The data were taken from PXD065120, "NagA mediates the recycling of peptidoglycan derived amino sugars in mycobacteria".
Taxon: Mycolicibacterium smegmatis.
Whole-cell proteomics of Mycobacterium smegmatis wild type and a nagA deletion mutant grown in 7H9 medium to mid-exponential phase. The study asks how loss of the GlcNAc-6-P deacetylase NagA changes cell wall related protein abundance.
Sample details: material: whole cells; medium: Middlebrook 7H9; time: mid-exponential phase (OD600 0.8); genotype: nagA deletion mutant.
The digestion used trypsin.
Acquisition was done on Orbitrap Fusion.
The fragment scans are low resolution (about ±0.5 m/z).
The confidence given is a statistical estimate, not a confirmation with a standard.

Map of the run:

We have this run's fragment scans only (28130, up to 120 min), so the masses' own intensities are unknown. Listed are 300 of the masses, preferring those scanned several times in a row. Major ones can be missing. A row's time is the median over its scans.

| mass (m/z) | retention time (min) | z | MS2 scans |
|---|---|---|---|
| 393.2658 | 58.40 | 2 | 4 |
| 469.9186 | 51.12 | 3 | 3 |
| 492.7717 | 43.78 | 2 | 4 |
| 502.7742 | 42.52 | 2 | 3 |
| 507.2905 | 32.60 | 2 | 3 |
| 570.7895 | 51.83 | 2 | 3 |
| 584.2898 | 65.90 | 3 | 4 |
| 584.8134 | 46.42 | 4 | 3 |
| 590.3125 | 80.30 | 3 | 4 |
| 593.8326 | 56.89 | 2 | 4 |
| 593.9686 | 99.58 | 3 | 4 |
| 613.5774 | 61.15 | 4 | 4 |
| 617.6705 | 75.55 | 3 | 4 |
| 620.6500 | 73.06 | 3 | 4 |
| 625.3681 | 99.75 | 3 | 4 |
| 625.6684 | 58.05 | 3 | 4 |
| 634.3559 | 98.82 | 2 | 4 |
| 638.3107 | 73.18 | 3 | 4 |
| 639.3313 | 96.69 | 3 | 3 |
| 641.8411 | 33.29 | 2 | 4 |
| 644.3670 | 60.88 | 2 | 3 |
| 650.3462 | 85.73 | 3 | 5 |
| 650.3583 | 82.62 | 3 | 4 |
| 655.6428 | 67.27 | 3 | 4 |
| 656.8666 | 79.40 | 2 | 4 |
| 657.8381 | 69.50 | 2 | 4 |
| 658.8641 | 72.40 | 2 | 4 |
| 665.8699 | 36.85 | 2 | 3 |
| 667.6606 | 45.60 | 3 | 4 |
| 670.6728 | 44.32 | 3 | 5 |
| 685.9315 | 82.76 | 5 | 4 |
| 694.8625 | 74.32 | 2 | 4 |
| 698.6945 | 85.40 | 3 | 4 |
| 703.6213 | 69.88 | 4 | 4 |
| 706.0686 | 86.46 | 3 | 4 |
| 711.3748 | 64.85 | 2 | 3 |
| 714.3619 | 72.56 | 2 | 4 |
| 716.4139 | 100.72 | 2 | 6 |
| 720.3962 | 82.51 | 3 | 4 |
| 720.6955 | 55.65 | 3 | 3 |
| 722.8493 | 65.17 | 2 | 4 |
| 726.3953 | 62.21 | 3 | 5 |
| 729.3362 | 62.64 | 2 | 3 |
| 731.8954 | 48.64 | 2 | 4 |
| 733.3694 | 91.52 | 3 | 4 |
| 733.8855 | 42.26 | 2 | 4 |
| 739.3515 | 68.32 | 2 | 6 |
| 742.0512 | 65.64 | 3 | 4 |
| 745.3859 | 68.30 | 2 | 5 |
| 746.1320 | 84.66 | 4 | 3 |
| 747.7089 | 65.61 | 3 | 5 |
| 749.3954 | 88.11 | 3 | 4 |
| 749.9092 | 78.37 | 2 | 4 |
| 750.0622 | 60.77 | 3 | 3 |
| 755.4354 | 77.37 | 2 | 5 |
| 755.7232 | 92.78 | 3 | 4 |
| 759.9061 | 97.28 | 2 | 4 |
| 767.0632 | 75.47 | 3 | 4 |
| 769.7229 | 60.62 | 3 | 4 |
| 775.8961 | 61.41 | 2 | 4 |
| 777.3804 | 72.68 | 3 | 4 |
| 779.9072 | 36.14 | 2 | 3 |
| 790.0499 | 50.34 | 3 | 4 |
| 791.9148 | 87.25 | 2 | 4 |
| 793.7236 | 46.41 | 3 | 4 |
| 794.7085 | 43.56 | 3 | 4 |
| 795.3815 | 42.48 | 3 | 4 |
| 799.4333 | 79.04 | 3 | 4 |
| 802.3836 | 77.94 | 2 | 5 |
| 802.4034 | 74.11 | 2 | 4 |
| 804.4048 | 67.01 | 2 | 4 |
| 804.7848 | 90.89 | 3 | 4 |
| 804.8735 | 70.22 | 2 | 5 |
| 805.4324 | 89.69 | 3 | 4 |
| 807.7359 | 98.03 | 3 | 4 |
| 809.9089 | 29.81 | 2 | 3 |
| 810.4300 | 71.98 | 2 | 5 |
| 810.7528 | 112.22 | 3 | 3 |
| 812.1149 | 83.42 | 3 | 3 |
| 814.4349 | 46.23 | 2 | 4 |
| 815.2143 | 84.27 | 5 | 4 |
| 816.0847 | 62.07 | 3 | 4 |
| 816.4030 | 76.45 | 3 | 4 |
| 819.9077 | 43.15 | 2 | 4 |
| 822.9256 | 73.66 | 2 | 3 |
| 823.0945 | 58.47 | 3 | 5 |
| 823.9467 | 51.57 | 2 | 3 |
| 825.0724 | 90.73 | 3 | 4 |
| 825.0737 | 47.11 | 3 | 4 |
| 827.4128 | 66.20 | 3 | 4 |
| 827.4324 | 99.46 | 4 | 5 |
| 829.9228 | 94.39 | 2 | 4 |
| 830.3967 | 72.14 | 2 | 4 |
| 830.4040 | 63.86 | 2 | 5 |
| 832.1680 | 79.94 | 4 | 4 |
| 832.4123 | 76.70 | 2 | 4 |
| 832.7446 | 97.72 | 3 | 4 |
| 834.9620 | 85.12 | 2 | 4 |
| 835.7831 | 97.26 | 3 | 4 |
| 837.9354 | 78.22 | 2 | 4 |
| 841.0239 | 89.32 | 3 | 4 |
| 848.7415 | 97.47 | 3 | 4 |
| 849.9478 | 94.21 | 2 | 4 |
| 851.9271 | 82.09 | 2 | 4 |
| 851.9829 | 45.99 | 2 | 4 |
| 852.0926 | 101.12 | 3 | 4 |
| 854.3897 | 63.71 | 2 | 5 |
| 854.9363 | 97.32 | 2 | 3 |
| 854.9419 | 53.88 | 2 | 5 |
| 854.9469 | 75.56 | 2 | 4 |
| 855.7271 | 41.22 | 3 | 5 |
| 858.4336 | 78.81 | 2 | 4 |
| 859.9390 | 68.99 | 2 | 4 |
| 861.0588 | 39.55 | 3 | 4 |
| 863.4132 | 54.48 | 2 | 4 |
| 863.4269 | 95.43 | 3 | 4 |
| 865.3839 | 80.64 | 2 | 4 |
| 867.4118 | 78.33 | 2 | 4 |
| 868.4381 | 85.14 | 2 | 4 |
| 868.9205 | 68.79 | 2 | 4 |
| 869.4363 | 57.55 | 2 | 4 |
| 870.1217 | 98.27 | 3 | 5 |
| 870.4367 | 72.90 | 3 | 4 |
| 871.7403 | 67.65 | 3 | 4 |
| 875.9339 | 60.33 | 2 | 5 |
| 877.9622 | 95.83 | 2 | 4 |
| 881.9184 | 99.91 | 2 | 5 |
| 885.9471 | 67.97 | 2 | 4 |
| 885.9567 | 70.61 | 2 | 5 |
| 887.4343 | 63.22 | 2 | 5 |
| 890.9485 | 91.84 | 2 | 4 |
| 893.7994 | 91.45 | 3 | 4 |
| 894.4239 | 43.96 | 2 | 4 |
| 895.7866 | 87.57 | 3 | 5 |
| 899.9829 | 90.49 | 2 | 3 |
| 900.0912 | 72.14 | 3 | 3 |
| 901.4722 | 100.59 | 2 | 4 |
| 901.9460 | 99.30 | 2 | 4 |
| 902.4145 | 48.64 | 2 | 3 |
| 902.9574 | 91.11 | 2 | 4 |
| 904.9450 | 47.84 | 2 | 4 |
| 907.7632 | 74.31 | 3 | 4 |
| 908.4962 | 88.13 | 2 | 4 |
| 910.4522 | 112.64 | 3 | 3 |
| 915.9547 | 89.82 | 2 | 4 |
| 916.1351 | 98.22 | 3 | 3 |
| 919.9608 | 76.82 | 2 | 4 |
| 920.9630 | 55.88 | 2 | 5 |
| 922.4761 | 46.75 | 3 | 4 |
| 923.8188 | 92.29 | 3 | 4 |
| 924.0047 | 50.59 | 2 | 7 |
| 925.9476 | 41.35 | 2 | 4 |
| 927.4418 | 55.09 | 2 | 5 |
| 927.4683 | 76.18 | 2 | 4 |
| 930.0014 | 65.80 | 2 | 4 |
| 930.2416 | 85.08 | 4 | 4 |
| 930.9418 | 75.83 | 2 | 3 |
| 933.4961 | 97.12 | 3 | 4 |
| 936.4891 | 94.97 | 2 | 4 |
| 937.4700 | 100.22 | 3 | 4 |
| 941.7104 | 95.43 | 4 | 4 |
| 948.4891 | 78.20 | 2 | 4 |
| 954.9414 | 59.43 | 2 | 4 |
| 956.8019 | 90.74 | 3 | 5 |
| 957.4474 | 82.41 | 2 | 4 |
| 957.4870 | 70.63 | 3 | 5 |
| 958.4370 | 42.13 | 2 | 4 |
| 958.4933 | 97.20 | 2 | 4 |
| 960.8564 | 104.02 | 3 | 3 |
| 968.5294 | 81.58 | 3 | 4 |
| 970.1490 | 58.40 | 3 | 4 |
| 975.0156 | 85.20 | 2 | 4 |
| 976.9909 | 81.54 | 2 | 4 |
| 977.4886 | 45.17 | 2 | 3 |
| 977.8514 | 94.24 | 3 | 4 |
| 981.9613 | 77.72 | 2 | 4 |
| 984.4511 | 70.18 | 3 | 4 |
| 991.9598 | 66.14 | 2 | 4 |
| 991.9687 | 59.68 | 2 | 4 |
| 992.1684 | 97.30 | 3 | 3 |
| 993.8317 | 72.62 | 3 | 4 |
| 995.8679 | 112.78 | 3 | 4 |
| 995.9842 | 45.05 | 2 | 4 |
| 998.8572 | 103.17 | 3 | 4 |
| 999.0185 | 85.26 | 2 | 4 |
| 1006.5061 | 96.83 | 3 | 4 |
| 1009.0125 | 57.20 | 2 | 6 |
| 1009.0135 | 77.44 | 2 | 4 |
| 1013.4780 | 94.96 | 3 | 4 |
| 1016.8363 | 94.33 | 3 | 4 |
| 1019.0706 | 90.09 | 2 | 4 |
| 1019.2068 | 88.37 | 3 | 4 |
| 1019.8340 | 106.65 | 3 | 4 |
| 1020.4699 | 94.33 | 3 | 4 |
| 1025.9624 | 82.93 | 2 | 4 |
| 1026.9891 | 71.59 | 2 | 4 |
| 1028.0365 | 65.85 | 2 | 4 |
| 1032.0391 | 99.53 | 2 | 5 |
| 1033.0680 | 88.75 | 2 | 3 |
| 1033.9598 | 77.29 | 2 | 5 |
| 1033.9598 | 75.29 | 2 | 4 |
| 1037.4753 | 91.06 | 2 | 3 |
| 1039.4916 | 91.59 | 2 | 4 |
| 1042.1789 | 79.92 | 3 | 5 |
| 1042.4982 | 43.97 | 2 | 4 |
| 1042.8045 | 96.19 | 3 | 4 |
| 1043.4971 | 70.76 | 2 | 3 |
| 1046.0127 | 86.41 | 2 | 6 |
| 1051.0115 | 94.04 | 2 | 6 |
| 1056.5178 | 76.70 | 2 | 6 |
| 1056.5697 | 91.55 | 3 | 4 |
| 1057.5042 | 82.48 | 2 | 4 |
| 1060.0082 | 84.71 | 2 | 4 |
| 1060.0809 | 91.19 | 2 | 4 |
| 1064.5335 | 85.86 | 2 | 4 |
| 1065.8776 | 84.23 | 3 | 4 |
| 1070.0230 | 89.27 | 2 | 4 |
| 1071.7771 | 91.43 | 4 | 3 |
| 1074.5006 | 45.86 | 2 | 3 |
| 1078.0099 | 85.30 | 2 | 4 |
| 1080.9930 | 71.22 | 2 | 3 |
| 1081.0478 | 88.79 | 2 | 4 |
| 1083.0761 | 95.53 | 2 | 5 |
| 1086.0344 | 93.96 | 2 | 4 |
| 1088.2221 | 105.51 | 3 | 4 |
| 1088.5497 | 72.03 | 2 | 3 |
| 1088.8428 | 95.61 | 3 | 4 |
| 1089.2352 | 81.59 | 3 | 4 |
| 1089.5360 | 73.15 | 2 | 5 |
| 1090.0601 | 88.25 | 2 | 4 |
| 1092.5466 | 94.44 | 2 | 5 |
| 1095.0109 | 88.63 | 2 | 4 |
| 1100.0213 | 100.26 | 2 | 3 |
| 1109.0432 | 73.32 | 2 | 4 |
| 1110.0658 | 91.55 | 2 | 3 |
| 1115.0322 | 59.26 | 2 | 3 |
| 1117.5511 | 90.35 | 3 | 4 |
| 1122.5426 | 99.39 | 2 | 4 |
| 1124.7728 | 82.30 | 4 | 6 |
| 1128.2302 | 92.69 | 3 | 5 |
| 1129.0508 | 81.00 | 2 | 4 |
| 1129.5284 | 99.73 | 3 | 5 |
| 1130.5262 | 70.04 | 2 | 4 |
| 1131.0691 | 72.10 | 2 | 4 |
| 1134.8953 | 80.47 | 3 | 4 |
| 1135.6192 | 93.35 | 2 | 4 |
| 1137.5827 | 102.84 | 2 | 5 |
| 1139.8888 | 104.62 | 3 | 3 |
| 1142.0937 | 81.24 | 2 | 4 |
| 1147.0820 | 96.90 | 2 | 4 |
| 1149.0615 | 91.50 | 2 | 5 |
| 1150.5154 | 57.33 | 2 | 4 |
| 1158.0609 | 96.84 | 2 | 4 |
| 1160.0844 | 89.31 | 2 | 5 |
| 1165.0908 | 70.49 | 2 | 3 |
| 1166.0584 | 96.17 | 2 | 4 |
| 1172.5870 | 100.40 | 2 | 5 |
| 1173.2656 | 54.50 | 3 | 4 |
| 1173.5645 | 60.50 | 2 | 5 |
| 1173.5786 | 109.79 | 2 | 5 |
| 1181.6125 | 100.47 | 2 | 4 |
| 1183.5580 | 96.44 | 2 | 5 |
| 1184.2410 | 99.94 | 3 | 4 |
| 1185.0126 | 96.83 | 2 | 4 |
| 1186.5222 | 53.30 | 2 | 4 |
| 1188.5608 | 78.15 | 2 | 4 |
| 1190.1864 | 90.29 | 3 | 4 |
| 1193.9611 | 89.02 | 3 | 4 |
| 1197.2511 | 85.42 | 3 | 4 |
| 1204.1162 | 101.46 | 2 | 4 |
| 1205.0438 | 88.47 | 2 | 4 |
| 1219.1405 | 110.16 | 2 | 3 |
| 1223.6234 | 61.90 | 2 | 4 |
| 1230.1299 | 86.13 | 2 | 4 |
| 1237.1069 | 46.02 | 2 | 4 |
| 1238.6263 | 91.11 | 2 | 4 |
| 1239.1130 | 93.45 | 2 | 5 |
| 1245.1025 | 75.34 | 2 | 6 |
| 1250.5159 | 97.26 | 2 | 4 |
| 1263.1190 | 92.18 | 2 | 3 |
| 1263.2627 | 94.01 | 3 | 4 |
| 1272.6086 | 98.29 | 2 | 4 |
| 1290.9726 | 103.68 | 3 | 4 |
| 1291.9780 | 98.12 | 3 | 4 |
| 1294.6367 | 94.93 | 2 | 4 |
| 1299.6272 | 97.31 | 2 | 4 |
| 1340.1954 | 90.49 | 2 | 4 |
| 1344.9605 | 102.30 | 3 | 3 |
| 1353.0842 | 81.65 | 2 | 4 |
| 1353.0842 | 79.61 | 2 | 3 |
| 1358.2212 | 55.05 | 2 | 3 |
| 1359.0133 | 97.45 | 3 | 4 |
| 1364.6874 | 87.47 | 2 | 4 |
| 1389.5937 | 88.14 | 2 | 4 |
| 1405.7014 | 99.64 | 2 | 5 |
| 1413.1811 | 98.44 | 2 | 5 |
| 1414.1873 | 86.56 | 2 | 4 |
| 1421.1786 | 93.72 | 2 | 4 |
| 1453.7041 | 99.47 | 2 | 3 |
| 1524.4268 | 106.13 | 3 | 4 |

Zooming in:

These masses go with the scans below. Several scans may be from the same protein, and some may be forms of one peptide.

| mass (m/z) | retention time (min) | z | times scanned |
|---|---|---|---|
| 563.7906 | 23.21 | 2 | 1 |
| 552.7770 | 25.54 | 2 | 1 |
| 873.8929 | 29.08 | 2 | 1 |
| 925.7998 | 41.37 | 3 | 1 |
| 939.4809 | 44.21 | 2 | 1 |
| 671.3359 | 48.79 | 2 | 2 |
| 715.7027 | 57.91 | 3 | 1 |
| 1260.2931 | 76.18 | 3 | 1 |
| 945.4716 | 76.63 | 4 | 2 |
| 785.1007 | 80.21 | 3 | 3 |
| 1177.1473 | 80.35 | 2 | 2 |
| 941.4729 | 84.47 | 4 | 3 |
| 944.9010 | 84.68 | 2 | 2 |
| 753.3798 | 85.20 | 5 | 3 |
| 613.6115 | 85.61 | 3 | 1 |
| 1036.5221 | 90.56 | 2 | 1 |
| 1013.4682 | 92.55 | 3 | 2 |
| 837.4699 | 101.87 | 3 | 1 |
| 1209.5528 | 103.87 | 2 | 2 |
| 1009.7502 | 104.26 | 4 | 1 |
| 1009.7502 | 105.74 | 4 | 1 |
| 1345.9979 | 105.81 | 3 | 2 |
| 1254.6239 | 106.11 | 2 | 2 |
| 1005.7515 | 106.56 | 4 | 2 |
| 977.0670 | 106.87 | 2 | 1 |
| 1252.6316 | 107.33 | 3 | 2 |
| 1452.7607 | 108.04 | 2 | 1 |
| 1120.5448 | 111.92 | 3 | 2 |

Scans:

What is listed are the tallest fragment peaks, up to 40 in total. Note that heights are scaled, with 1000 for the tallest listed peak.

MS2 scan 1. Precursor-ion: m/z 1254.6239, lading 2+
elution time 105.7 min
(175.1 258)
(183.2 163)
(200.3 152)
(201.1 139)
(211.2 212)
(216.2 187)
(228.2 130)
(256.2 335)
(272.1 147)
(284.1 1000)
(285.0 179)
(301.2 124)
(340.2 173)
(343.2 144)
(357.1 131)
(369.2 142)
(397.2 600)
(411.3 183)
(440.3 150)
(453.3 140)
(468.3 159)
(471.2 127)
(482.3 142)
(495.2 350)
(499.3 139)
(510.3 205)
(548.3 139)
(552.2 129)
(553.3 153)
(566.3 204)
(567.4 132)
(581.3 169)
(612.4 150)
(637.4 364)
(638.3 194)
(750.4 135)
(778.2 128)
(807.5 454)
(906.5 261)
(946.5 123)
Fragment annotation:
495.2 → y5
566.3 → y6
637.4 → y7
750.4 → y8
807.5 → y9
906.5 → y10
216.2 → b2
499.3 → b4
612.4 → b5
548.3 → y6-H2O
482.3 → b4-NH3
471.2 → a4
638.3 → y7 M+1
Suggested sequence: SQPWILAYEDANVDVGLAAGFSGK
Confidence: 0.90

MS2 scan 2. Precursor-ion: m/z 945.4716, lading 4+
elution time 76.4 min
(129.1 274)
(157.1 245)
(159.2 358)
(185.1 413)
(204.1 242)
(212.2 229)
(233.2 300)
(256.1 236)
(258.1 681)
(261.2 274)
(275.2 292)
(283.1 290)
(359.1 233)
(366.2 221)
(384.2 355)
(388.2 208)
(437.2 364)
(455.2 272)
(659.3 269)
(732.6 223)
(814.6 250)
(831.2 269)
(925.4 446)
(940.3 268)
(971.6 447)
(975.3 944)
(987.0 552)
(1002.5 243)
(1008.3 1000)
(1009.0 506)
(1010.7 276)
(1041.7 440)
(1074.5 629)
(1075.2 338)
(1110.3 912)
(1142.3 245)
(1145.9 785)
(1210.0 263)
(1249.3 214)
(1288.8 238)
Fragment annotation:
204.1 → y2
275.2 → y3
388.2 → y4
732.6 → y7
831.2 → y8
1142.3 → y20^2+
1249.3 → y22^2+
1008.3 → y28^3+
129.1 → b2
659.3 → b7
283.1 → b4-H2O
384.2 → b5-H2O
455.2 → b6-H2O
814.6 → y15^2+ or y8-NH3
159.2 → imm(W)
Suggested sequence: AGATTAWVPSPTAATLHAM[Oxidation]HYHQVDVFAVQSELAGK
Confidence: 0.90

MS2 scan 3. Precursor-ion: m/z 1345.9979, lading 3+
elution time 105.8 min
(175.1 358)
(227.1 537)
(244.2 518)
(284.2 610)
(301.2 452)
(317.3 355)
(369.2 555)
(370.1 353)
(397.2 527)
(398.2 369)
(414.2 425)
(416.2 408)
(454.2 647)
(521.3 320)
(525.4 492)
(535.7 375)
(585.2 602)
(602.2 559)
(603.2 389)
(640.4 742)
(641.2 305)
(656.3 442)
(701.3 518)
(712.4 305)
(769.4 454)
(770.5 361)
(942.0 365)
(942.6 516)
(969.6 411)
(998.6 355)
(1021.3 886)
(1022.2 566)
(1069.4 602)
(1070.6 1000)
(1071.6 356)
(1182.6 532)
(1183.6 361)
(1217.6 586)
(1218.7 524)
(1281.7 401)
Fragment annotation:
317.3 → y3
454.2 → y4
585.2 → y5
656.3 → y6
769.4 → y7
969.6 → y9
1070.6 → y10
1217.6 → y11
1021.3 → y19^2+
521.3 → b5
1069.4 → b10
1182.6 → b11
1281.7 → b12
942.0 → b18^2+
998.6 → b19^2+
1071.6 → y10 M+1
1183.6 → b11 M+1
1218.7 → y11 M+1
Suggested sequence: NVGHLM[Oxidation]TNDAIVDADGNEIPEGIQDALFTSLIAMHGLK
Confidence: 0.90

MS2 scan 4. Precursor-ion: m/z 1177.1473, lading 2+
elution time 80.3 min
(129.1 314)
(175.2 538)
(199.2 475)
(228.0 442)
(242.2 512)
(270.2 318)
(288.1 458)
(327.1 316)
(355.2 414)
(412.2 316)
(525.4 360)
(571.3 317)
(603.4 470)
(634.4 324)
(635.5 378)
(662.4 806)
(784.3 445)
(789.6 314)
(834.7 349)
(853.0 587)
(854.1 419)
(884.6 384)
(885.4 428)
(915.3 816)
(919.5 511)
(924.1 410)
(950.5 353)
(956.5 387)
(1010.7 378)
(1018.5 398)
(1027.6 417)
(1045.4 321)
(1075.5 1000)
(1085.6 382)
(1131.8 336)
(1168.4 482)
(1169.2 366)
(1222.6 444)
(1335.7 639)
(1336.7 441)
Fragment annotation:
175.2 → y1
288.1 → y2
603.4 → y5
1075.5 → y10
1222.6 → y11
1335.7 → y12
950.5 → y17^2+
1085.6 → y20^2+
242.2 → b3
355.2 → b4
525.4 → b6
662.4 → b7
919.5 → b9
270.2 → y2-H2O
634.4 → a7
1018.5 → y9 or b10
1168.4 → precursor-H2O^2+
1336.7 → y12 M+1
Suggested sequence: LAGLVAHQEVLFGTQGETLTIR
Confidence: 0.99

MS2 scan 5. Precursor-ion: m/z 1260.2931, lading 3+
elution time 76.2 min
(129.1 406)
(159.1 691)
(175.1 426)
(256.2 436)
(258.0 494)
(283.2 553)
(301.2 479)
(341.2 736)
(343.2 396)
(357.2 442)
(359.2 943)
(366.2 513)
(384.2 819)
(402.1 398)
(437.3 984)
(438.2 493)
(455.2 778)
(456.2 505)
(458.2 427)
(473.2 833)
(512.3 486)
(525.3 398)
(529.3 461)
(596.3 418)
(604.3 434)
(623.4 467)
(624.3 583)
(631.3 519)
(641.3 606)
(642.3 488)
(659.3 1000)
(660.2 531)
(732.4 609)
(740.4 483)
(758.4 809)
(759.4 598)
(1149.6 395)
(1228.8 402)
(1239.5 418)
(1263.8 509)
Fragment annotation:
604.3 → y6
732.4 → y7
1263.8 → y12
301.2 → b4
402.1 → b5
473.2 → b6
659.3 → b7
758.4 → b8
129.1 → b2 or y1-H2O
159.1 → imm(W)
660.2 → b7 M+1
Suggested sequence: AGATTAWVPSPTAATLHAM[Oxidation]HYHQVDVFAVQSELAGK
Confidence: 0.90

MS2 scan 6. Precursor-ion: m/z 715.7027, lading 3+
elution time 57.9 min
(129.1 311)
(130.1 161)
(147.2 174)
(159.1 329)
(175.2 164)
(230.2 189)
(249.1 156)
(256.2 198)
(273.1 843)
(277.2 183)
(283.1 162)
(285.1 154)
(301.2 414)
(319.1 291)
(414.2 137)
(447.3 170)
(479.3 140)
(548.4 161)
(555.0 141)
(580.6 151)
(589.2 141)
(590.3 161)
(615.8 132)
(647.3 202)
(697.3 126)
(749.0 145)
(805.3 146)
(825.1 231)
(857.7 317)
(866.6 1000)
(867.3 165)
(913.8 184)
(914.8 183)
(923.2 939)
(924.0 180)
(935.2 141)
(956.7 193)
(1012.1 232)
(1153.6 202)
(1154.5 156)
Fragment annotation:
147.2 → y1
319.1 → y3
447.3 → y4
548.4 → y5
647.3 → y6
866.6 → y16^2+
923.2 → y17^2+
615.8 → y17^3+
301.2 → b2
414.2 → b3
129.1 → y1-H2O
283.1 → b2-H2O
273.1 → a2
159.1 → imm(W)
Suggested sequence: NWLGLNRGDLTEEVTKGDK
Confidence: 0.90

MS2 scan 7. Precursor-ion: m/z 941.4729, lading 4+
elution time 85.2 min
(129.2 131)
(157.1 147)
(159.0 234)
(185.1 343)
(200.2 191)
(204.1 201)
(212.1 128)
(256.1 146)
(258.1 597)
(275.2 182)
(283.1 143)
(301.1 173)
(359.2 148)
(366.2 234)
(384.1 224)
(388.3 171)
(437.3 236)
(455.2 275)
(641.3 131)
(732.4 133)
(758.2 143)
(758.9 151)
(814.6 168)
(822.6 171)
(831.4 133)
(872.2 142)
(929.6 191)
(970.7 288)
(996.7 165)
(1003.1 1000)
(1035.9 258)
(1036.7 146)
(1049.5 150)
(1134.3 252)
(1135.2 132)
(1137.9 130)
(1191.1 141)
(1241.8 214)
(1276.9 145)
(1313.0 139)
Relative to scan 2, this peptide measures about 15.99 Da lighter. The peaks in common include that scan's y2, y3, y4, y7 and y8. Moved by the same mass, divided by the ion's charge: scan 2's y20^2+ to 1134.3.
Fragment annotation:
204.1 → y2
275.2 → y3
388.3 → y4
732.4 → y7
831.4 → y8
1049.5 → y10
814.6 → y15^2+
1134.3 → y20^2+
1191.1 → y21^2+
1276.9 → y23^2+
1035.9 → y29^3+
200.2 → b3
301.1 → b4
258.1 → y3-NH3
283.1 → b4-H2O
384.1 → b5-H2O
455.2 → b6-H2O
641.3 → b7-H2O
129.2 → b2 or y1-H2O
159.0 → imm(W)
Suggested sequence: AGATTAWVPSPTAATLHAMHYHQVDVFAVQSELAGK
Confidence: 0.90

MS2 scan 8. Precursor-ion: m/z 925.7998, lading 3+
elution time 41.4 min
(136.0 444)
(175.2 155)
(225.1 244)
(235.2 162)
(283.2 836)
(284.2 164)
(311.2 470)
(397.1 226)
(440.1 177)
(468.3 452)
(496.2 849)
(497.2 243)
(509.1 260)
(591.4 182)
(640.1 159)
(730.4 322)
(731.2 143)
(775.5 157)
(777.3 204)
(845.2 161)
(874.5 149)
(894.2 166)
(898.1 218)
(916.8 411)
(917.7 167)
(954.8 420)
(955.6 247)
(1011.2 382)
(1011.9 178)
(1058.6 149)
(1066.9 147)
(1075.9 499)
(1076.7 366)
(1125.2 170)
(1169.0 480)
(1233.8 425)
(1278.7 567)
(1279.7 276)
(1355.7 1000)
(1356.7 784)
Fragment annotation:
175.2 → y1
730.4 → y8
845.2 → y9
916.8 → y10
591.4 → y12^2+
1278.7 → y13
640.1 → y13^2+
777.3 → y15^2+
898.1 → y17^2+
954.8 → y18^2+
1011.2 → y19^2+
1075.9 → y20^2+
1125.2 → y21^2+
1169.0 → y22^2+
311.2 → b2
440.1 → b3
1066.9 → y20-H2O^2+
509.1 → b4-H2O
283.2 → a2
136.0 → imm(Y)
731.2 → y8 M+1
917.7 → y10 M+1
1279.7 → y13 M+1
Suggested sequence: YFESVEIIELHHPHKADAPSGTAAR
Confidence: 0.99

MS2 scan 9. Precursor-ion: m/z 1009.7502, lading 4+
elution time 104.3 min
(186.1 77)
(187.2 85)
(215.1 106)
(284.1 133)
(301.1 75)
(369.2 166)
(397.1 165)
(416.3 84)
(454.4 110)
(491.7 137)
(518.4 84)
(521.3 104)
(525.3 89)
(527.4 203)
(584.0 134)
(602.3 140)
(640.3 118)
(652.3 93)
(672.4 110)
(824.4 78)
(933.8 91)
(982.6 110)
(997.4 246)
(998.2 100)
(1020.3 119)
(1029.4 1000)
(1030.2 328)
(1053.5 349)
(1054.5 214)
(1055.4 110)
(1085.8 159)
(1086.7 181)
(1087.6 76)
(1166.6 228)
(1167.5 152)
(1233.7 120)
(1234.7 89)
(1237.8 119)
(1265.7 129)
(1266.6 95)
Fragment annotation:
454.4 → y4
301.1 → y5^2+
672.4 → y6
1086.7 → y10
1233.7 → y11
1029.4 → y19^2+
1085.8 → y20^2+
824.4 → y23^3+
521.3 → b5
652.3 → b6
982.6 → b9
491.7 → b9^2+
1053.5 → b10
527.4 → b10^2+
1166.6 → b11
584.0 → b11^2+
1265.7 → b12
1020.3 → y19-H2O^2+
186.1 → a2
1054.5 → b10 M+1
1087.6 → y10 M+1
1167.5 → b11 M+1
1234.7 → y11 M+1
1266.6 → b12 M+1
Suggested sequence: NVGHLMTNDAIVDADGNEIPEGIQDALFTSLIAM[Oxidation]HGLK
Confidence: 0.90

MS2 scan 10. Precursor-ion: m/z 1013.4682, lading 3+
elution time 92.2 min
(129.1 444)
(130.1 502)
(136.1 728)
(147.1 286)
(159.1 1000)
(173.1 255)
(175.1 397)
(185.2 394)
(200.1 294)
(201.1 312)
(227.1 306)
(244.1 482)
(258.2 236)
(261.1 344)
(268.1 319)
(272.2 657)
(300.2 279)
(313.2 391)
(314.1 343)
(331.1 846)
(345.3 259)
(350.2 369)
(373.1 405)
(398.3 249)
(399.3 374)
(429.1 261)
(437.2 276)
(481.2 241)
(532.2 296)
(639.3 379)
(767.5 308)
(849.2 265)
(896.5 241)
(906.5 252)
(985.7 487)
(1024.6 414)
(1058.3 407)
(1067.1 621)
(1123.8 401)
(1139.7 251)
Fragment annotation:
147.1 → y1
261.1 → y2
481.2 → y4
639.3 → y6
767.5 → y7
896.5 → y8
1024.6 → y10
1139.7 → y11
849.2 → y16^2+
985.7 → y19^2+
1067.1 → y20^2+
1123.8 → y21^2+
244.1 → b2
331.1 → b3
906.5 → b8
129.1 → y1-H2O
313.2 → b3-H2O
136.1 → imm(Y)
159.1 → imm(W)
Suggested sequence: WGSLYDALYGTDVISEEDGAEKGTGYNK
Confidence: 0.99

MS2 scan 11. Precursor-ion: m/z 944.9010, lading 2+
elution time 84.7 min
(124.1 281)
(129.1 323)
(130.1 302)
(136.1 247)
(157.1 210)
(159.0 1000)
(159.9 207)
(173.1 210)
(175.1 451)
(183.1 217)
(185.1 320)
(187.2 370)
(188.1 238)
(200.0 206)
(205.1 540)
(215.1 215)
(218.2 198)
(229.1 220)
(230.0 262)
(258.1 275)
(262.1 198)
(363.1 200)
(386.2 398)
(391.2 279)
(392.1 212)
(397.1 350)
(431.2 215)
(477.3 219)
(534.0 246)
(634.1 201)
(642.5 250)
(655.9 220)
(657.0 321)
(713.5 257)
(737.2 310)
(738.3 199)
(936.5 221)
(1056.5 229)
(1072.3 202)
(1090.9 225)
Fragment annotation:
634.1 → y5
205.1 → b2
391.2 → b3
129.1 → y1-H2O
258.1 → y2-NH3
386.2 → y3-H2O
187.2 → b2-H2O
363.1 → a3
159.0 → imm(W)
Suggested sequence: GM[Oxidation]WAMTDLM[Oxidation]ADMVEQK
Confidence: 0.30
Close rivals: GM[Oxidation]WAM[Oxidation]TDLMADMVEQK (0.25)

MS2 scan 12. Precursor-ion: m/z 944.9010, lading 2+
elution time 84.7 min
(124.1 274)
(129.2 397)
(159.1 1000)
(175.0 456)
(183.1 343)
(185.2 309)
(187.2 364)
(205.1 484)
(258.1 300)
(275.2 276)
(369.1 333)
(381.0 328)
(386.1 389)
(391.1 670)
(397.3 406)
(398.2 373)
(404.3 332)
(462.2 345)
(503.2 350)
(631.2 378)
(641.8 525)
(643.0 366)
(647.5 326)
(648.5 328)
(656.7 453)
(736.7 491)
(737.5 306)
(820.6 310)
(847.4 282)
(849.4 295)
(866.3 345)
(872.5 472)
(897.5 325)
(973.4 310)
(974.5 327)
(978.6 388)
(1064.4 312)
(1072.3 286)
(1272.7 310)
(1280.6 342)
Fragment annotation:
275.2 → y2
404.3 → y3
503.2 → y4
1064.4 → y9
1280.6 → y11
205.1 → b2
391.1 → b3
462.2 → b4
159.1 → imm(W)
Suggested sequence: GM[Oxidation]WAM[Oxidation]TDLMADMVEQK
Confidence: 0.95

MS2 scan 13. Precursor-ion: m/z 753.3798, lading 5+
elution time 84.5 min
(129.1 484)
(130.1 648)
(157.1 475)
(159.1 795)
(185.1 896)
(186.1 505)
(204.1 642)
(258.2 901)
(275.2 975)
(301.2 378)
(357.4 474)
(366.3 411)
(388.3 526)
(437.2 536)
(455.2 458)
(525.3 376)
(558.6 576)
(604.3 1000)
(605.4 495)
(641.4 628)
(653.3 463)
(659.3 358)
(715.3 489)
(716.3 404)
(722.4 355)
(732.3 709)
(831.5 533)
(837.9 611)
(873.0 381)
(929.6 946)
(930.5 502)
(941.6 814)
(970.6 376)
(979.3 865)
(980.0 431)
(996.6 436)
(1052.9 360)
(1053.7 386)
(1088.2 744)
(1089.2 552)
Same neutral mass as scan 7, at another charge. The peaks in common include scan 7's b4, y2, y3, y4, y7 and y8.
Fragment annotation:
204.1 → y2
275.2 → y3
388.3 → y4
604.3 → y6
732.3 → y7
831.5 → y8
129.1 → b2
301.2 → b4
659.3 → b7
455.2 → b6-H2O
159.1 → imm(W)
605.4 → y6 M+1
Suggested sequence: AGATTAWVPSPTAATLHAMHYHQVDVFAVQSELAGK
Confidence: 0.90

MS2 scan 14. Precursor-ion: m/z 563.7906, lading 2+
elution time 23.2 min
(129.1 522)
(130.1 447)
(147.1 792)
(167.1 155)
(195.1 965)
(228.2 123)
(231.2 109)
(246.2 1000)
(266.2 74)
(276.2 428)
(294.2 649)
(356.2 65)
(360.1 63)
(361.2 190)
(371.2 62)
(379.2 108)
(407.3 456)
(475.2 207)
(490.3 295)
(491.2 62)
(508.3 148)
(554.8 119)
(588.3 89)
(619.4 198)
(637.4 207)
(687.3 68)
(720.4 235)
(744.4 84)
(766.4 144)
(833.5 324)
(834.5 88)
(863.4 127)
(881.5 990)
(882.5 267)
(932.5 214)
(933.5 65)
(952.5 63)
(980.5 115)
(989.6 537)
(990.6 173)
Fragment annotation:
147.1 → y1
246.2 → y2
361.2 → y3
490.3 → y4
619.4 → y5
720.4 → y6
833.5 → y7
932.5 → y8
989.6 → y9
195.1 → b2
294.2 → b3
407.3 → b4
508.3 → b5
637.4 → b6
766.4 → b7
881.5 → b8
980.5 → b9
129.1 → y1-H2O
228.2 → y2-H2O
276.2 → b3-H2O
863.4 → b8-H2O
167.1 → a2
266.2 → a3
379.2 → a4
952.5 → a9
554.8 → precursor-H2O^2+
491.2 → y4 M+1
834.5 → y7 M+1
882.5 → b8 M+1
933.5 → y8 M+1
990.6 → y9 M+1
Suggested sequence: HGVITEEDVK
Confidence: 0.99

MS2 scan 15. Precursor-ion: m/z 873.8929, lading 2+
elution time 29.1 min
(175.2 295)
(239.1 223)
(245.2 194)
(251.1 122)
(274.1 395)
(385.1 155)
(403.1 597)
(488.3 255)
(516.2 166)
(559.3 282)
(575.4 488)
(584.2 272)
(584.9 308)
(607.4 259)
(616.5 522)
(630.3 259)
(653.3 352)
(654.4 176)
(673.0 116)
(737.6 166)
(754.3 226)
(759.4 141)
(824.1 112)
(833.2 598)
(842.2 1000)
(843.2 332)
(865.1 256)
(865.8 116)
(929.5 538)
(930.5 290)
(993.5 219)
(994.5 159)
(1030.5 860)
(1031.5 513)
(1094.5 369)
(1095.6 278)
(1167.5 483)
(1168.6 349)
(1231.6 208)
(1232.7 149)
Fragment annotation:
175.2 → y1
559.3 → y5
630.3 → y6
759.4 → y7
993.5 → y9
1094.5 → y10
1231.6 → y11
616.5 → y11^2+
673.0 → y12^2+
403.1 → b4
516.2 → b5
653.3 → b6
754.3 → b7
607.4 → y11-H2O^2+
385.1 → b4-H2O
274.1 → y2 or b3
488.3 → a5 or y9-H2O^2+
737.6 → y13^2+ or b14^2+
865.1 → precursor-H2O^2+
865.8 → precursor-NH3^2+
654.4 → b6 M+1
994.5 → y9 M+1
1095.6 → y10 M+1
1232.7 → y11 M+1
Suggested sequence: TGDEIHTSM[Oxidation]EAGPMVR
Confidence: 0.99

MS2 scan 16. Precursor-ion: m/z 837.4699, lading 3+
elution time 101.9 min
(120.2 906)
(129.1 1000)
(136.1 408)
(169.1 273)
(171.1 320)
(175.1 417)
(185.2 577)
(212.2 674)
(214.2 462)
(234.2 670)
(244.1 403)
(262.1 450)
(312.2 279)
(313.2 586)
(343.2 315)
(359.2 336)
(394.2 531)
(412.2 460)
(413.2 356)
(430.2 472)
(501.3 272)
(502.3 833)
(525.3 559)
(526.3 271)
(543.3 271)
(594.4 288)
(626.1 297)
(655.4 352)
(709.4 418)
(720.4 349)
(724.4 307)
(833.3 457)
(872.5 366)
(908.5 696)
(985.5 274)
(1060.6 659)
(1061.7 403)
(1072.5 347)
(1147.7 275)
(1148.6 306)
Fragment annotation:
502.3 → y4
720.4 → y6
833.3 → y7
1060.6 → y10
724.4 → b8
908.5 → b10
129.1 → y1-H2O
985.5 → y9-H2O
594.4 → b7-NH3
120.2 → imm(F)
1061.7 → y10 M+1
Suggested sequence: AKPGASVLIAPNFAIGAVLSMHFAK
Confidence: 0.90

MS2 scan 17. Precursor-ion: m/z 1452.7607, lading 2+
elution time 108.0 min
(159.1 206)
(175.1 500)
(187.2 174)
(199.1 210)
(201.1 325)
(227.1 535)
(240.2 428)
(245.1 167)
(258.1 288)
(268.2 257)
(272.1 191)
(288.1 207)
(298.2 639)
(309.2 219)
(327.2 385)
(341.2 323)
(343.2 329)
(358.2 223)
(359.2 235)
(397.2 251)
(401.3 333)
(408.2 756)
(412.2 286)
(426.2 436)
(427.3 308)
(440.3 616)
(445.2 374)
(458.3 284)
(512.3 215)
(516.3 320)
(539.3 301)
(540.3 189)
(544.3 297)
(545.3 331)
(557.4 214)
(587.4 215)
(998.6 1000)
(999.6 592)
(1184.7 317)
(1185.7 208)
Fragment annotation:
175.1 → y1
288.1 → y2
401.3 → y3
587.4 → y5
998.6 → y8
1184.7 → y10
201.1 → b2
258.1 → b3
458.3 → b5
557.4 → b6
240.2 → b3-H2O
440.3 → b5-H2O
539.3 → b6-H2O
343.2 → a4
159.1 → imm(W)
999.6 → y8 M+1
1185.7 → y10 M+1
Suggested sequence: VTGLSVPEAFVGYTGELGEPQWSVLLR
Confidence: 0.90

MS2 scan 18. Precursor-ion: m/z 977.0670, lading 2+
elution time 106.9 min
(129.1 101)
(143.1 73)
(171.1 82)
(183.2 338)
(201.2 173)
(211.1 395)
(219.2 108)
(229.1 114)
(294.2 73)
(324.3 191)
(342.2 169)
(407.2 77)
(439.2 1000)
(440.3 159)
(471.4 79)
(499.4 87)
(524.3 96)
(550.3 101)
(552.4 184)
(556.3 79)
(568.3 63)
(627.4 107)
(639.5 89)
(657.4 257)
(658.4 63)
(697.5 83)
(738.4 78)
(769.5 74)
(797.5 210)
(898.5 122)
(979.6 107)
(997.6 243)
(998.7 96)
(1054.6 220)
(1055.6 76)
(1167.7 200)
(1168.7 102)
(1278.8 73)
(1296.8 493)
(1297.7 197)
Fragment annotation:
219.2 → y2
657.4 → y6
499.4 → b5
627.4 → b6
797.5 → b8
898.5 → b9
997.6 → b10
1054.6 → b11
1167.7 → b12
1296.8 → b13
697.5 → b14^2+
201.2 → y2-H2O
979.6 → b10-H2O
1278.8 → b13-H2O
471.4 → a5
769.5 → a8
658.4 → y6 M+1
998.7 → b10 M+1
1168.7 → b12 M+1
1297.7 → b13 M+1
Suggested sequence: KISGLQGLTVGIEPLLDLS
Confidence: 0.99

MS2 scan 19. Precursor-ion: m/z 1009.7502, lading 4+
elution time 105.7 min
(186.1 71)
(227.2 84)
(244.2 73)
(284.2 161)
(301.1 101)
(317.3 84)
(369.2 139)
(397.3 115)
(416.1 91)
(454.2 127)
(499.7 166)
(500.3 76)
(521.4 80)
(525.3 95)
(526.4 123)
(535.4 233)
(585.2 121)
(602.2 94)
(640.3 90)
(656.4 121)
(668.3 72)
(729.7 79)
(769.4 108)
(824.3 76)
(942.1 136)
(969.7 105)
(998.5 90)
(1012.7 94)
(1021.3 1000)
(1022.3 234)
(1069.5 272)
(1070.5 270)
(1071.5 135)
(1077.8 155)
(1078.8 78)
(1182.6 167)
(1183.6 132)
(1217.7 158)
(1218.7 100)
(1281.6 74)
Same neutral mass as scan 3, in a different charge state and at about the same time. Shared peaks include that scan's b18^2+, y3, y4, y5, y6, y9, y11 and y19^2+.
Fragment annotation:
317.3 → y3
454.2 → y4
585.2 → y5
656.4 → y6
969.7 → y9
1217.7 → y11
1021.3 → y19^2+
1077.8 → y20^2+
521.4 → b5
668.3 → b6
499.7 → b9^2+
1069.5 → b10
535.4 → b10^2+
1182.6 → b11
1281.6 → b12
942.1 → b18^2+
186.1 → a2
640.3 → a6
769.4 → y7 or b7
998.5 → b9 or b19^2+
1183.6 → b11 M+1
1218.7 → y11 M+1
Suggested sequence: NVGHLM[Oxidation]TNDAIVDADGNEIPEGIQDALFTSLIAMHGLK
Confidence: 0.90

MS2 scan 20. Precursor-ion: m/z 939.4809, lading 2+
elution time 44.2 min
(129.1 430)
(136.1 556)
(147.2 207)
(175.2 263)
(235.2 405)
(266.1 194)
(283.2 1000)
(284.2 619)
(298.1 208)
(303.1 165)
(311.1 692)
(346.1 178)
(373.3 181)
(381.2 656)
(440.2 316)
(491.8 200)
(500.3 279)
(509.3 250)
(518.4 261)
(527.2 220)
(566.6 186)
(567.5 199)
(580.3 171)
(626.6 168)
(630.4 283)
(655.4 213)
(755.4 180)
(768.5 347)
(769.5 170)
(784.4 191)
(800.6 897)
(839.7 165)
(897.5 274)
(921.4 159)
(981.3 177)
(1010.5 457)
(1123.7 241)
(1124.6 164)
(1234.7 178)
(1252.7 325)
Relative to scan 8, this peptide measures about 897.43 Da lighter. Recurring here: that scan's b2 and b3. Moved by the same mass: that scan's y13 to 381.2 (y3 here).
Fragment annotation:
147.2 → y1
381.2 → y3
518.4 → y4
655.4 → y5
768.5 → y6
897.5 → y7
1010.5 → y8
1123.7 → y9
1252.7 → y10
784.4 → y13^2+
311.1 → b2
440.2 → b3
527.2 → b4
755.4 → b6
129.1 → y1-H2O
266.1 → y2-H2O
500.3 → y4-H2O
1234.7 → y10-H2O
509.3 → b4-H2O
283.2 → a2
769.5 → y6 M+1
1124.6 → y9 M+1
Suggested sequence: YFESVEIIELHHPHK
Confidence: 0.99

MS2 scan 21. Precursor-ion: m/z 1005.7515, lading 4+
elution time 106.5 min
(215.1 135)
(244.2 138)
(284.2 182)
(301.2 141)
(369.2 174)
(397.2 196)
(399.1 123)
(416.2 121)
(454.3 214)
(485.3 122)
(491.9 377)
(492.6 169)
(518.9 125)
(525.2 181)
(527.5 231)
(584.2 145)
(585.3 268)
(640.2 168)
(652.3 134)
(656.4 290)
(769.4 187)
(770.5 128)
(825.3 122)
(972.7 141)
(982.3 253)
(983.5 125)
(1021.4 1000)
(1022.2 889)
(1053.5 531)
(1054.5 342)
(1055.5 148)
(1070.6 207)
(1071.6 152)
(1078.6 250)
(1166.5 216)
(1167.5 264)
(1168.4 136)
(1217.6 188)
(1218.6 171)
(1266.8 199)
Compared with scan 9, the neutral mass is about 15.99 Da lighter. Recurring here: scan 9's b6, b9, b9^2+, b10, b10^2+, b11, b11^2+ and y4. Moved by the same mass, divided by the ion's charge: that scan's y6 to 656.4, y10 to 1070.6, y11 to 1217.6, y19^2+ to 1021.4.
Fragment annotation:
454.3 → y4
585.3 → y5
656.4 → y6
769.4 → y7
485.3 → y9^2+
1070.6 → y10
1217.6 → y11
972.7 → y18^2+
1021.4 → y19^2+
1167.5 → y33^3+
652.3 → b6
982.3 → b9
491.9 → b9^2+
1053.5 → b10
527.5 → b10^2+
1166.5 → b11
584.2 → b11^2+
983.5 → b9 M+1
1054.5 → b10 M+1
1071.6 → y10 M+1
1218.6 → y11 M+1
Suggested sequence: NVGHLMTNDAIVDADGNEIPEGIQDALFTSLIAMHGLK
Confidence: 0.90

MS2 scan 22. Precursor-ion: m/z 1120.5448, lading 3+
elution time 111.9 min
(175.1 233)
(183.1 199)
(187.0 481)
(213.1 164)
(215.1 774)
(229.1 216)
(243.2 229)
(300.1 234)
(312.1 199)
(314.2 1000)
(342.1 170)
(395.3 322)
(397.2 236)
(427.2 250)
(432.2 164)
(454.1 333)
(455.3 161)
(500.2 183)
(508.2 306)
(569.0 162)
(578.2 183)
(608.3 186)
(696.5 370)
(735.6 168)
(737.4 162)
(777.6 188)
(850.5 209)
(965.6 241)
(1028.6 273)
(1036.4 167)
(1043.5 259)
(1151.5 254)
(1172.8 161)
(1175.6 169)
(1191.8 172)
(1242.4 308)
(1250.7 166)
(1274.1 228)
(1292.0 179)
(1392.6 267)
Fragment annotation:
175.1 → y1
395.3 → y3
508.2 → y4
735.6 → y6
850.5 → y7
965.6 → y8
1036.4 → y9
1151.5 → y10
1250.7 → y11
1392.6 → y13
608.3 → y17^3+
1172.8 → y21^2+
1274.1 → y23^2+
215.1 → b2
314.2 → b3
427.2 → b4
187.0 → a2
Suggested sequence: DVVLESAVTTIM[Oxidation]DFEDSVAAVDADDKVLGYR
Confidence: 0.99

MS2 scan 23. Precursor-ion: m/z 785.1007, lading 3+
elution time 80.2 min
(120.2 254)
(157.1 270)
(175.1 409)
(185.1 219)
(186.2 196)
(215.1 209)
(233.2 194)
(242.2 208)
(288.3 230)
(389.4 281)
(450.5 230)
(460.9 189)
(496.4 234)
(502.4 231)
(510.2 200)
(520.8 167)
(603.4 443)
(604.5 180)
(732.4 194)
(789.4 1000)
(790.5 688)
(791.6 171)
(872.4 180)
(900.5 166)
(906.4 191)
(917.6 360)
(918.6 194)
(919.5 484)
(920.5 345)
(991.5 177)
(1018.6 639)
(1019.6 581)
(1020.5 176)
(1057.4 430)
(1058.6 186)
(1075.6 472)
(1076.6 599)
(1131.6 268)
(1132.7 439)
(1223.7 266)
The same neutral mass as scan 4, at another charge and at about the same time. Shared peaks include that scan's b3, b9, y1, y2, y5 and y10.
Fragment annotation:
175.1 → y1
288.3 → y2
389.4 → y3
502.4 → y4
603.4 → y5
732.4 → y6
789.4 → y7
1075.6 → y10
185.1 → b2
242.2 → b3
919.5 → b9
1131.6 → b11
900.5 → y8-NH3
157.1 → y1-H2O or a2
510.2 → b10^2+ or y9^2+
917.6 → y8 or b18-H2O^2+
991.5 → y18-NH3^2+ or y18-H2O^2+
1018.6 → y9 or b10
120.2 → imm(F)
604.5 → y5 M+1
920.5 → b9 M+1
Suggested sequence: LAGLVAHQEVLFGTQGETLTIR
Confidence: 0.99

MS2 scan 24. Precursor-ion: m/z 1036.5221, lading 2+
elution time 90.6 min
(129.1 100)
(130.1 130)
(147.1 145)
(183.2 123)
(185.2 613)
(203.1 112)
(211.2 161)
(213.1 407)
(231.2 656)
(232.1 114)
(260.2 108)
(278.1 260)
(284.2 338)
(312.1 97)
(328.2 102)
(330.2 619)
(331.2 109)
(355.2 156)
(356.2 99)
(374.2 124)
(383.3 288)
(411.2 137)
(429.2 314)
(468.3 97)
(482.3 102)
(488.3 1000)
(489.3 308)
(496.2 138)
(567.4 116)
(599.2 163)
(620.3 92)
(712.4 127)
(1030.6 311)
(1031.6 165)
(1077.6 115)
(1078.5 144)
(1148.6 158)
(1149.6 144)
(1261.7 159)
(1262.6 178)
Fragment annotation:
147.1 → y1
260.2 → y2
374.2 → y3
620.3 → y5
1030.6 → y9
231.2 → b2
330.2 → b3
429.2 → b4
129.1 → y1-H2O
130.1 → y1-NH3
213.1 → b2-H2O
312.1 → b3-H2O
411.2 → b4-H2O
203.1 → a2
1031.6 → y9 M+1
Suggested sequence: TEVVIDFTHPDVVMDNLK
Confidence: 0.99

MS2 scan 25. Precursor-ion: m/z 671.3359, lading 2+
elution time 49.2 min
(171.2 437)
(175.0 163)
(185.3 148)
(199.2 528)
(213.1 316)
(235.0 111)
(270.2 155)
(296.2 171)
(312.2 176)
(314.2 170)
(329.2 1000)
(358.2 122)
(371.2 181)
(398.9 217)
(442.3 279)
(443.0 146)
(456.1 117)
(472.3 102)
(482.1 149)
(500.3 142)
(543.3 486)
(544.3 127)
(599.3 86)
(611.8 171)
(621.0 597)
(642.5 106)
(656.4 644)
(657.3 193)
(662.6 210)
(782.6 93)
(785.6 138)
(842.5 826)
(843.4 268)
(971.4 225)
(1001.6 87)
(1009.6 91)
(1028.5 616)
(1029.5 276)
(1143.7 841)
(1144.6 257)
Fragment annotation:
175.0 → y1
329.2 → y3
442.3 → y4
543.3 → y5
656.4 → y6
842.5 → y8
971.4 → y9
1028.5 → y10
1143.7 → y11
621.0 → y12^2+
199.2 → b2
314.2 → b3
371.2 → b4
500.3 → b5
312.2 → y3-NH3
611.8 → y12-H2O^2+
296.2 → b3-H2O
482.1 → b5-H2O
171.2 → a2
472.3 → a5
662.6 → precursor-H2O^2+
544.3 → y5 M+1
657.3 → y6 M+1
843.4 → y8 M+1
1029.5 → y10 M+1
1144.6 → y11 M+1
Suggested sequence: TPDGEGELTLPGR
Confidence: 0.99

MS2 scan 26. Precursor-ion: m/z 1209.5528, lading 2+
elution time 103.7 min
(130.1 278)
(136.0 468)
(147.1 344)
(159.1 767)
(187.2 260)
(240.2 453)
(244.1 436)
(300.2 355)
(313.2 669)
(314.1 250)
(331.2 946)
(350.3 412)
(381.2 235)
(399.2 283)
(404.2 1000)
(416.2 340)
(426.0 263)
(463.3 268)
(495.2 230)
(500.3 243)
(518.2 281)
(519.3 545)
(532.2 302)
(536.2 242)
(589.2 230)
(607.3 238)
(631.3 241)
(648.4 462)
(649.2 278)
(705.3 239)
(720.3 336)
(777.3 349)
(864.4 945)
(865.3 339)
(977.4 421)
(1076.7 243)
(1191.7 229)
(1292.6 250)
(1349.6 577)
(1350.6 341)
Against scan 10, the neutral mass is about 620.29 Da lighter. Recurring here: scan 10's b2, b3 and y1. Moved by the same mass: that scan's y10 to 404.2 (y4 here), y11 to 519.3 (y5 here).
Fragment annotation:
147.1 → y1
404.2 → y4
519.3 → y5
648.4 → y6
777.3 → y7
864.4 → y8
977.4 → y9
1076.7 → y10
1191.7 → y11
1292.6 → y12
1349.6 → y13
244.1 → b2
331.2 → b3
607.3 → b5
130.1 → y1-NH3
631.3 → y6-NH3
313.2 → b3-H2O
589.2 → b5-H2O
705.3 → b6-NH3
416.2 → a4
136.0 → imm(Y)
865.3 → y8 M+1
1350.6 → y13 M+1
Suggested sequence: WGSLYDALYGTDVISEEDGAEK
Confidence: 0.99

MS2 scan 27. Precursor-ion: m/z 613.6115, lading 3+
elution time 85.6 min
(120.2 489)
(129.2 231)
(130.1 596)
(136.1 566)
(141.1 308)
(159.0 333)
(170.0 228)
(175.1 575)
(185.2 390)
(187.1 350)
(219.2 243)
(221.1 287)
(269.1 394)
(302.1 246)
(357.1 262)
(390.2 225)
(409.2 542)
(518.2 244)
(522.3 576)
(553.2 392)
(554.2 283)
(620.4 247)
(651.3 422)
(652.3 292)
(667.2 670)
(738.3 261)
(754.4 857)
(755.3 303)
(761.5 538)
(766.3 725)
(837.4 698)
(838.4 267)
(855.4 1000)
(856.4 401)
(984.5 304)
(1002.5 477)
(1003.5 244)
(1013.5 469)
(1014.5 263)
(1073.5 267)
Fragment annotation:
175.1 → y1
409.2 → y3
522.3 → y4
651.3 → y5
754.4 → y6
855.4 → y7
1002.5 → y8
1073.5 → y9
269.1 → b2
667.2 → b6
766.3 → b7
837.4 → b8
984.5 → b9
738.3 → a7
120.2 → imm(F)
755.3 → y6 M+1
856.4 → y7 M+1
1003.5 → y8 M+1
Suggested sequence: MHGPDEVAFTCELFSR
Confidence: 0.99

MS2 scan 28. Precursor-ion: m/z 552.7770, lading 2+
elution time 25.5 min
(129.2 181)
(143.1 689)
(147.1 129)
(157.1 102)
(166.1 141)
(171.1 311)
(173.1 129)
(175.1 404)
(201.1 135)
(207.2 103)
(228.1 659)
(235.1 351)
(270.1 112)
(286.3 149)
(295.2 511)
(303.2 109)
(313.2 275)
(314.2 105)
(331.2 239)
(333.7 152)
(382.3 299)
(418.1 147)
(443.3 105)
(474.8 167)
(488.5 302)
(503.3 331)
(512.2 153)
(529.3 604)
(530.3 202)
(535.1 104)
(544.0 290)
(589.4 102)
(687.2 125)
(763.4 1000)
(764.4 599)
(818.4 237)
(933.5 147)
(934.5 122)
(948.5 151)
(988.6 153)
Fragment annotation:
175.1 → y1
331.2 → y2
589.4 → y4
295.2 → y4^2+
418.1 → y6^2+
948.5 → y7
474.8 → y7^2+
503.3 → y8^2+
157.1 → b2
270.1 → b3
313.2 → y2-H2O
443.3 → y3-NH3
286.3 → y4-H2O^2+
687.2 → y5-NH3
818.4 → y6-NH3
129.2 → a2
544.0 → precursor-H2O^2+
Suggested sequence: VGIMDEERR
Confidence: 0.99

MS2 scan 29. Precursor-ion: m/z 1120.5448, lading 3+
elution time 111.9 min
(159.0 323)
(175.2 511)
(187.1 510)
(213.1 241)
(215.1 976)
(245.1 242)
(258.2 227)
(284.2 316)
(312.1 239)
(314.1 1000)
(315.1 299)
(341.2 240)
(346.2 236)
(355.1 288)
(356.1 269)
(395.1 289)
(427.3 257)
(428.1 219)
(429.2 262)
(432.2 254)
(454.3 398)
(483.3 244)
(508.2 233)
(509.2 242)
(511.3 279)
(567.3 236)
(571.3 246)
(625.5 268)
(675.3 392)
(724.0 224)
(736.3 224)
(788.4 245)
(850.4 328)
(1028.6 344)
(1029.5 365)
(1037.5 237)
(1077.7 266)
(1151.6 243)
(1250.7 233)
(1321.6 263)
The same precursor as scan 22 and at about the same time. Recurring here: scan 22's b3, b4, y1, y3, y4, y7, y10 and y11.
Fragment annotation:
175.2 → y1
395.1 → y3
508.2 → y4
850.4 → y7
483.3 → y8^2+
1151.6 → y10
1250.7 → y11
1321.6 → y12
215.1 → b2
314.1 → b3
427.3 → b4
187.1 → a2
Suggested sequence: DVVLESAVTTIM[Oxidation]DFEDSVAAVDADDKVLGYR
Confidence: 0.90

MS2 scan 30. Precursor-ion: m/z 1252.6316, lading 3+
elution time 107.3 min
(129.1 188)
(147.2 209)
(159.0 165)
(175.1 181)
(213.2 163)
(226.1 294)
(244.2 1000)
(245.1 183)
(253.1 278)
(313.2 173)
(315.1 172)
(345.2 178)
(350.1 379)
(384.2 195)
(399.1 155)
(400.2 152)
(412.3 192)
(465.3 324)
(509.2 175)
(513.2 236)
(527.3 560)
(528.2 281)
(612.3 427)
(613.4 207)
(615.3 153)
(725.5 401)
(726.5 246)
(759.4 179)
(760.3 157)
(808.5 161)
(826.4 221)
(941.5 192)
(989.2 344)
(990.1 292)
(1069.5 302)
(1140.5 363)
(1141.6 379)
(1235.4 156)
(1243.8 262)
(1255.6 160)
Fragment annotation:
147.2 → y1
244.2 → y2
345.2 → y3
759.4 → y7
989.2 → y18^2+
213.2 → b2
350.1 → b3
465.3 → b4
612.3 → b5
725.5 → b6
826.4 → b7
1069.5 → b9
1140.5 → b10
129.1 → y1-H2O
226.1 → y2-H2O
808.5 → b7-H2O
159.0 → imm(W)
613.4 → b5 M+1
726.5 → b6 M+1
Suggested sequence: VLHDFITNEALPGTGVDPDSFWSGVDKVVSDLTPK
Confidence: 0.90

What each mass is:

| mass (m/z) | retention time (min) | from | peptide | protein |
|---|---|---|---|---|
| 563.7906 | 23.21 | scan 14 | HGVITEEDVK | glcB |
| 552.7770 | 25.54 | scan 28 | VGIMDEERR | glcB |
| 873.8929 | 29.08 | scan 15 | TGDEIHTSM[Oxidation]EAGPMVR | glcB |
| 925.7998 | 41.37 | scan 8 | YFESVEIIELHHPHKADAPSGTAAR | dapB |
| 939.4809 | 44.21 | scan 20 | YFESVEIIELHHPHK | dapB |
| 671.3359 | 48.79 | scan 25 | TPDGEGELTLPGR | glcB |
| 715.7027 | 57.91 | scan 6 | NWLGLNRGDLTEEVTKGDK | glcB |
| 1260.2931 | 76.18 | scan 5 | AGATTAWVPSPTAATLHAM[Oxidation]HYHQVDVFAVQSELAGK | glcB |
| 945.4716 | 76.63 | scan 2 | AGATTAWVPSPTAATLHAM[Oxidation]HYHQVDVFAVQSELAGK | glcB |
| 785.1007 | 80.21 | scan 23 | LAGLVAHQEVLFGTQGETLTIR | dapB |
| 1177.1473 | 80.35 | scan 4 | LAGLVAHQEVLFGTQGETLTIR | dapB |
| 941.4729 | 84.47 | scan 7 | AGATTAWVPSPTAATLHAMHYHQVDVFAVQSELAGK | glcB |
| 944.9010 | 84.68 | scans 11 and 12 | GM[Oxidation]WAM[Oxidation]TDLMADMVEQK | glcB |
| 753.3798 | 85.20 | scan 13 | AGATTAWVPSPTAATLHAMHYHQVDVFAVQSELAGK | glcB |
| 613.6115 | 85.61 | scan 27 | MHGPDEVAFTCELFSR | glcB |
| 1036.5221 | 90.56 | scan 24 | TEVVIDFTHPDVVMDNLK | dapB |
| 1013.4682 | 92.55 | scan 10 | WGSLYDALYGTDVISEEDGAEKGTGYNK | glcB |
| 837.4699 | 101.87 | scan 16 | AKPGASVLIAPNFAIGAVLSMHFAK | dapB |
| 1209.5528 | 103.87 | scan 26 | WGSLYDALYGTDVISEEDGAEK | glcB |
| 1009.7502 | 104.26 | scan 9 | NVGHLMTNDAIVDADGNEIPEGIQDALFTSLIAM[Oxidation]HGLK | glcB |
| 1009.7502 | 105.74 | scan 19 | NVGHLM[Oxidation]TNDAIVDADGNEIPEGIQDALFTSLIAMHGLK | glcB |
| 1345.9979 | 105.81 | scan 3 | NVGHLM[Oxidation]TNDAIVDADGNEIPEGIQDALFTSLIAMHGLK | glcB |
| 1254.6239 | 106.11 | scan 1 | SQPWILAYEDANVDVGLAAGFSGK | glcB |
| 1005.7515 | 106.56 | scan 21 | NVGHLMTNDAIVDADGNEIPEGIQDALFTSLIAMHGLK | glcB |
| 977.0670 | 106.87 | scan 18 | KISGLQGLTVGIEPLLDLS | dapB |
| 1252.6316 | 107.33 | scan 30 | VLHDFITNEALPGTGVDPDSFWSGVDKVVSDLTPK | glcB |
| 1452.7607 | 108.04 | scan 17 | VTGLSVPEAFVGYTGELGEPQWSVLLR | glcB |
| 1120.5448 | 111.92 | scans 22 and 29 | DVVLESAVTTIM[Oxidation]DFEDSVAAVDADDKVLGYR | glcB |

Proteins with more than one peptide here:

- Scans 1, 2, 3, 5, 6, 7, 9, 10, 12, 13, 14, 15, 17, 19, 21, 22, 25, 26, 27, 28, 29 and 30: 15 peptides of Malate synthase G (glcB, I7FMS9). These scans cover residues 15-49, 135-162, 209-235, 261-310, 324-336, 343-380, 403-418, 432-440, 467-482, 488-511, 517-532, 538-573 and 654-663 of its 732 residues. Scan 11 may belong here too.
- Scans 4, 8, 16, 18, 20, 23 and 24: 6 peptides of 4-hydroxy-tetrahydrodipicolinate reductase (dapB, A0QVR3). These scans cover residues 46-63, 93-117, 122-146, 187-208 and 227-245 of its 245 residues.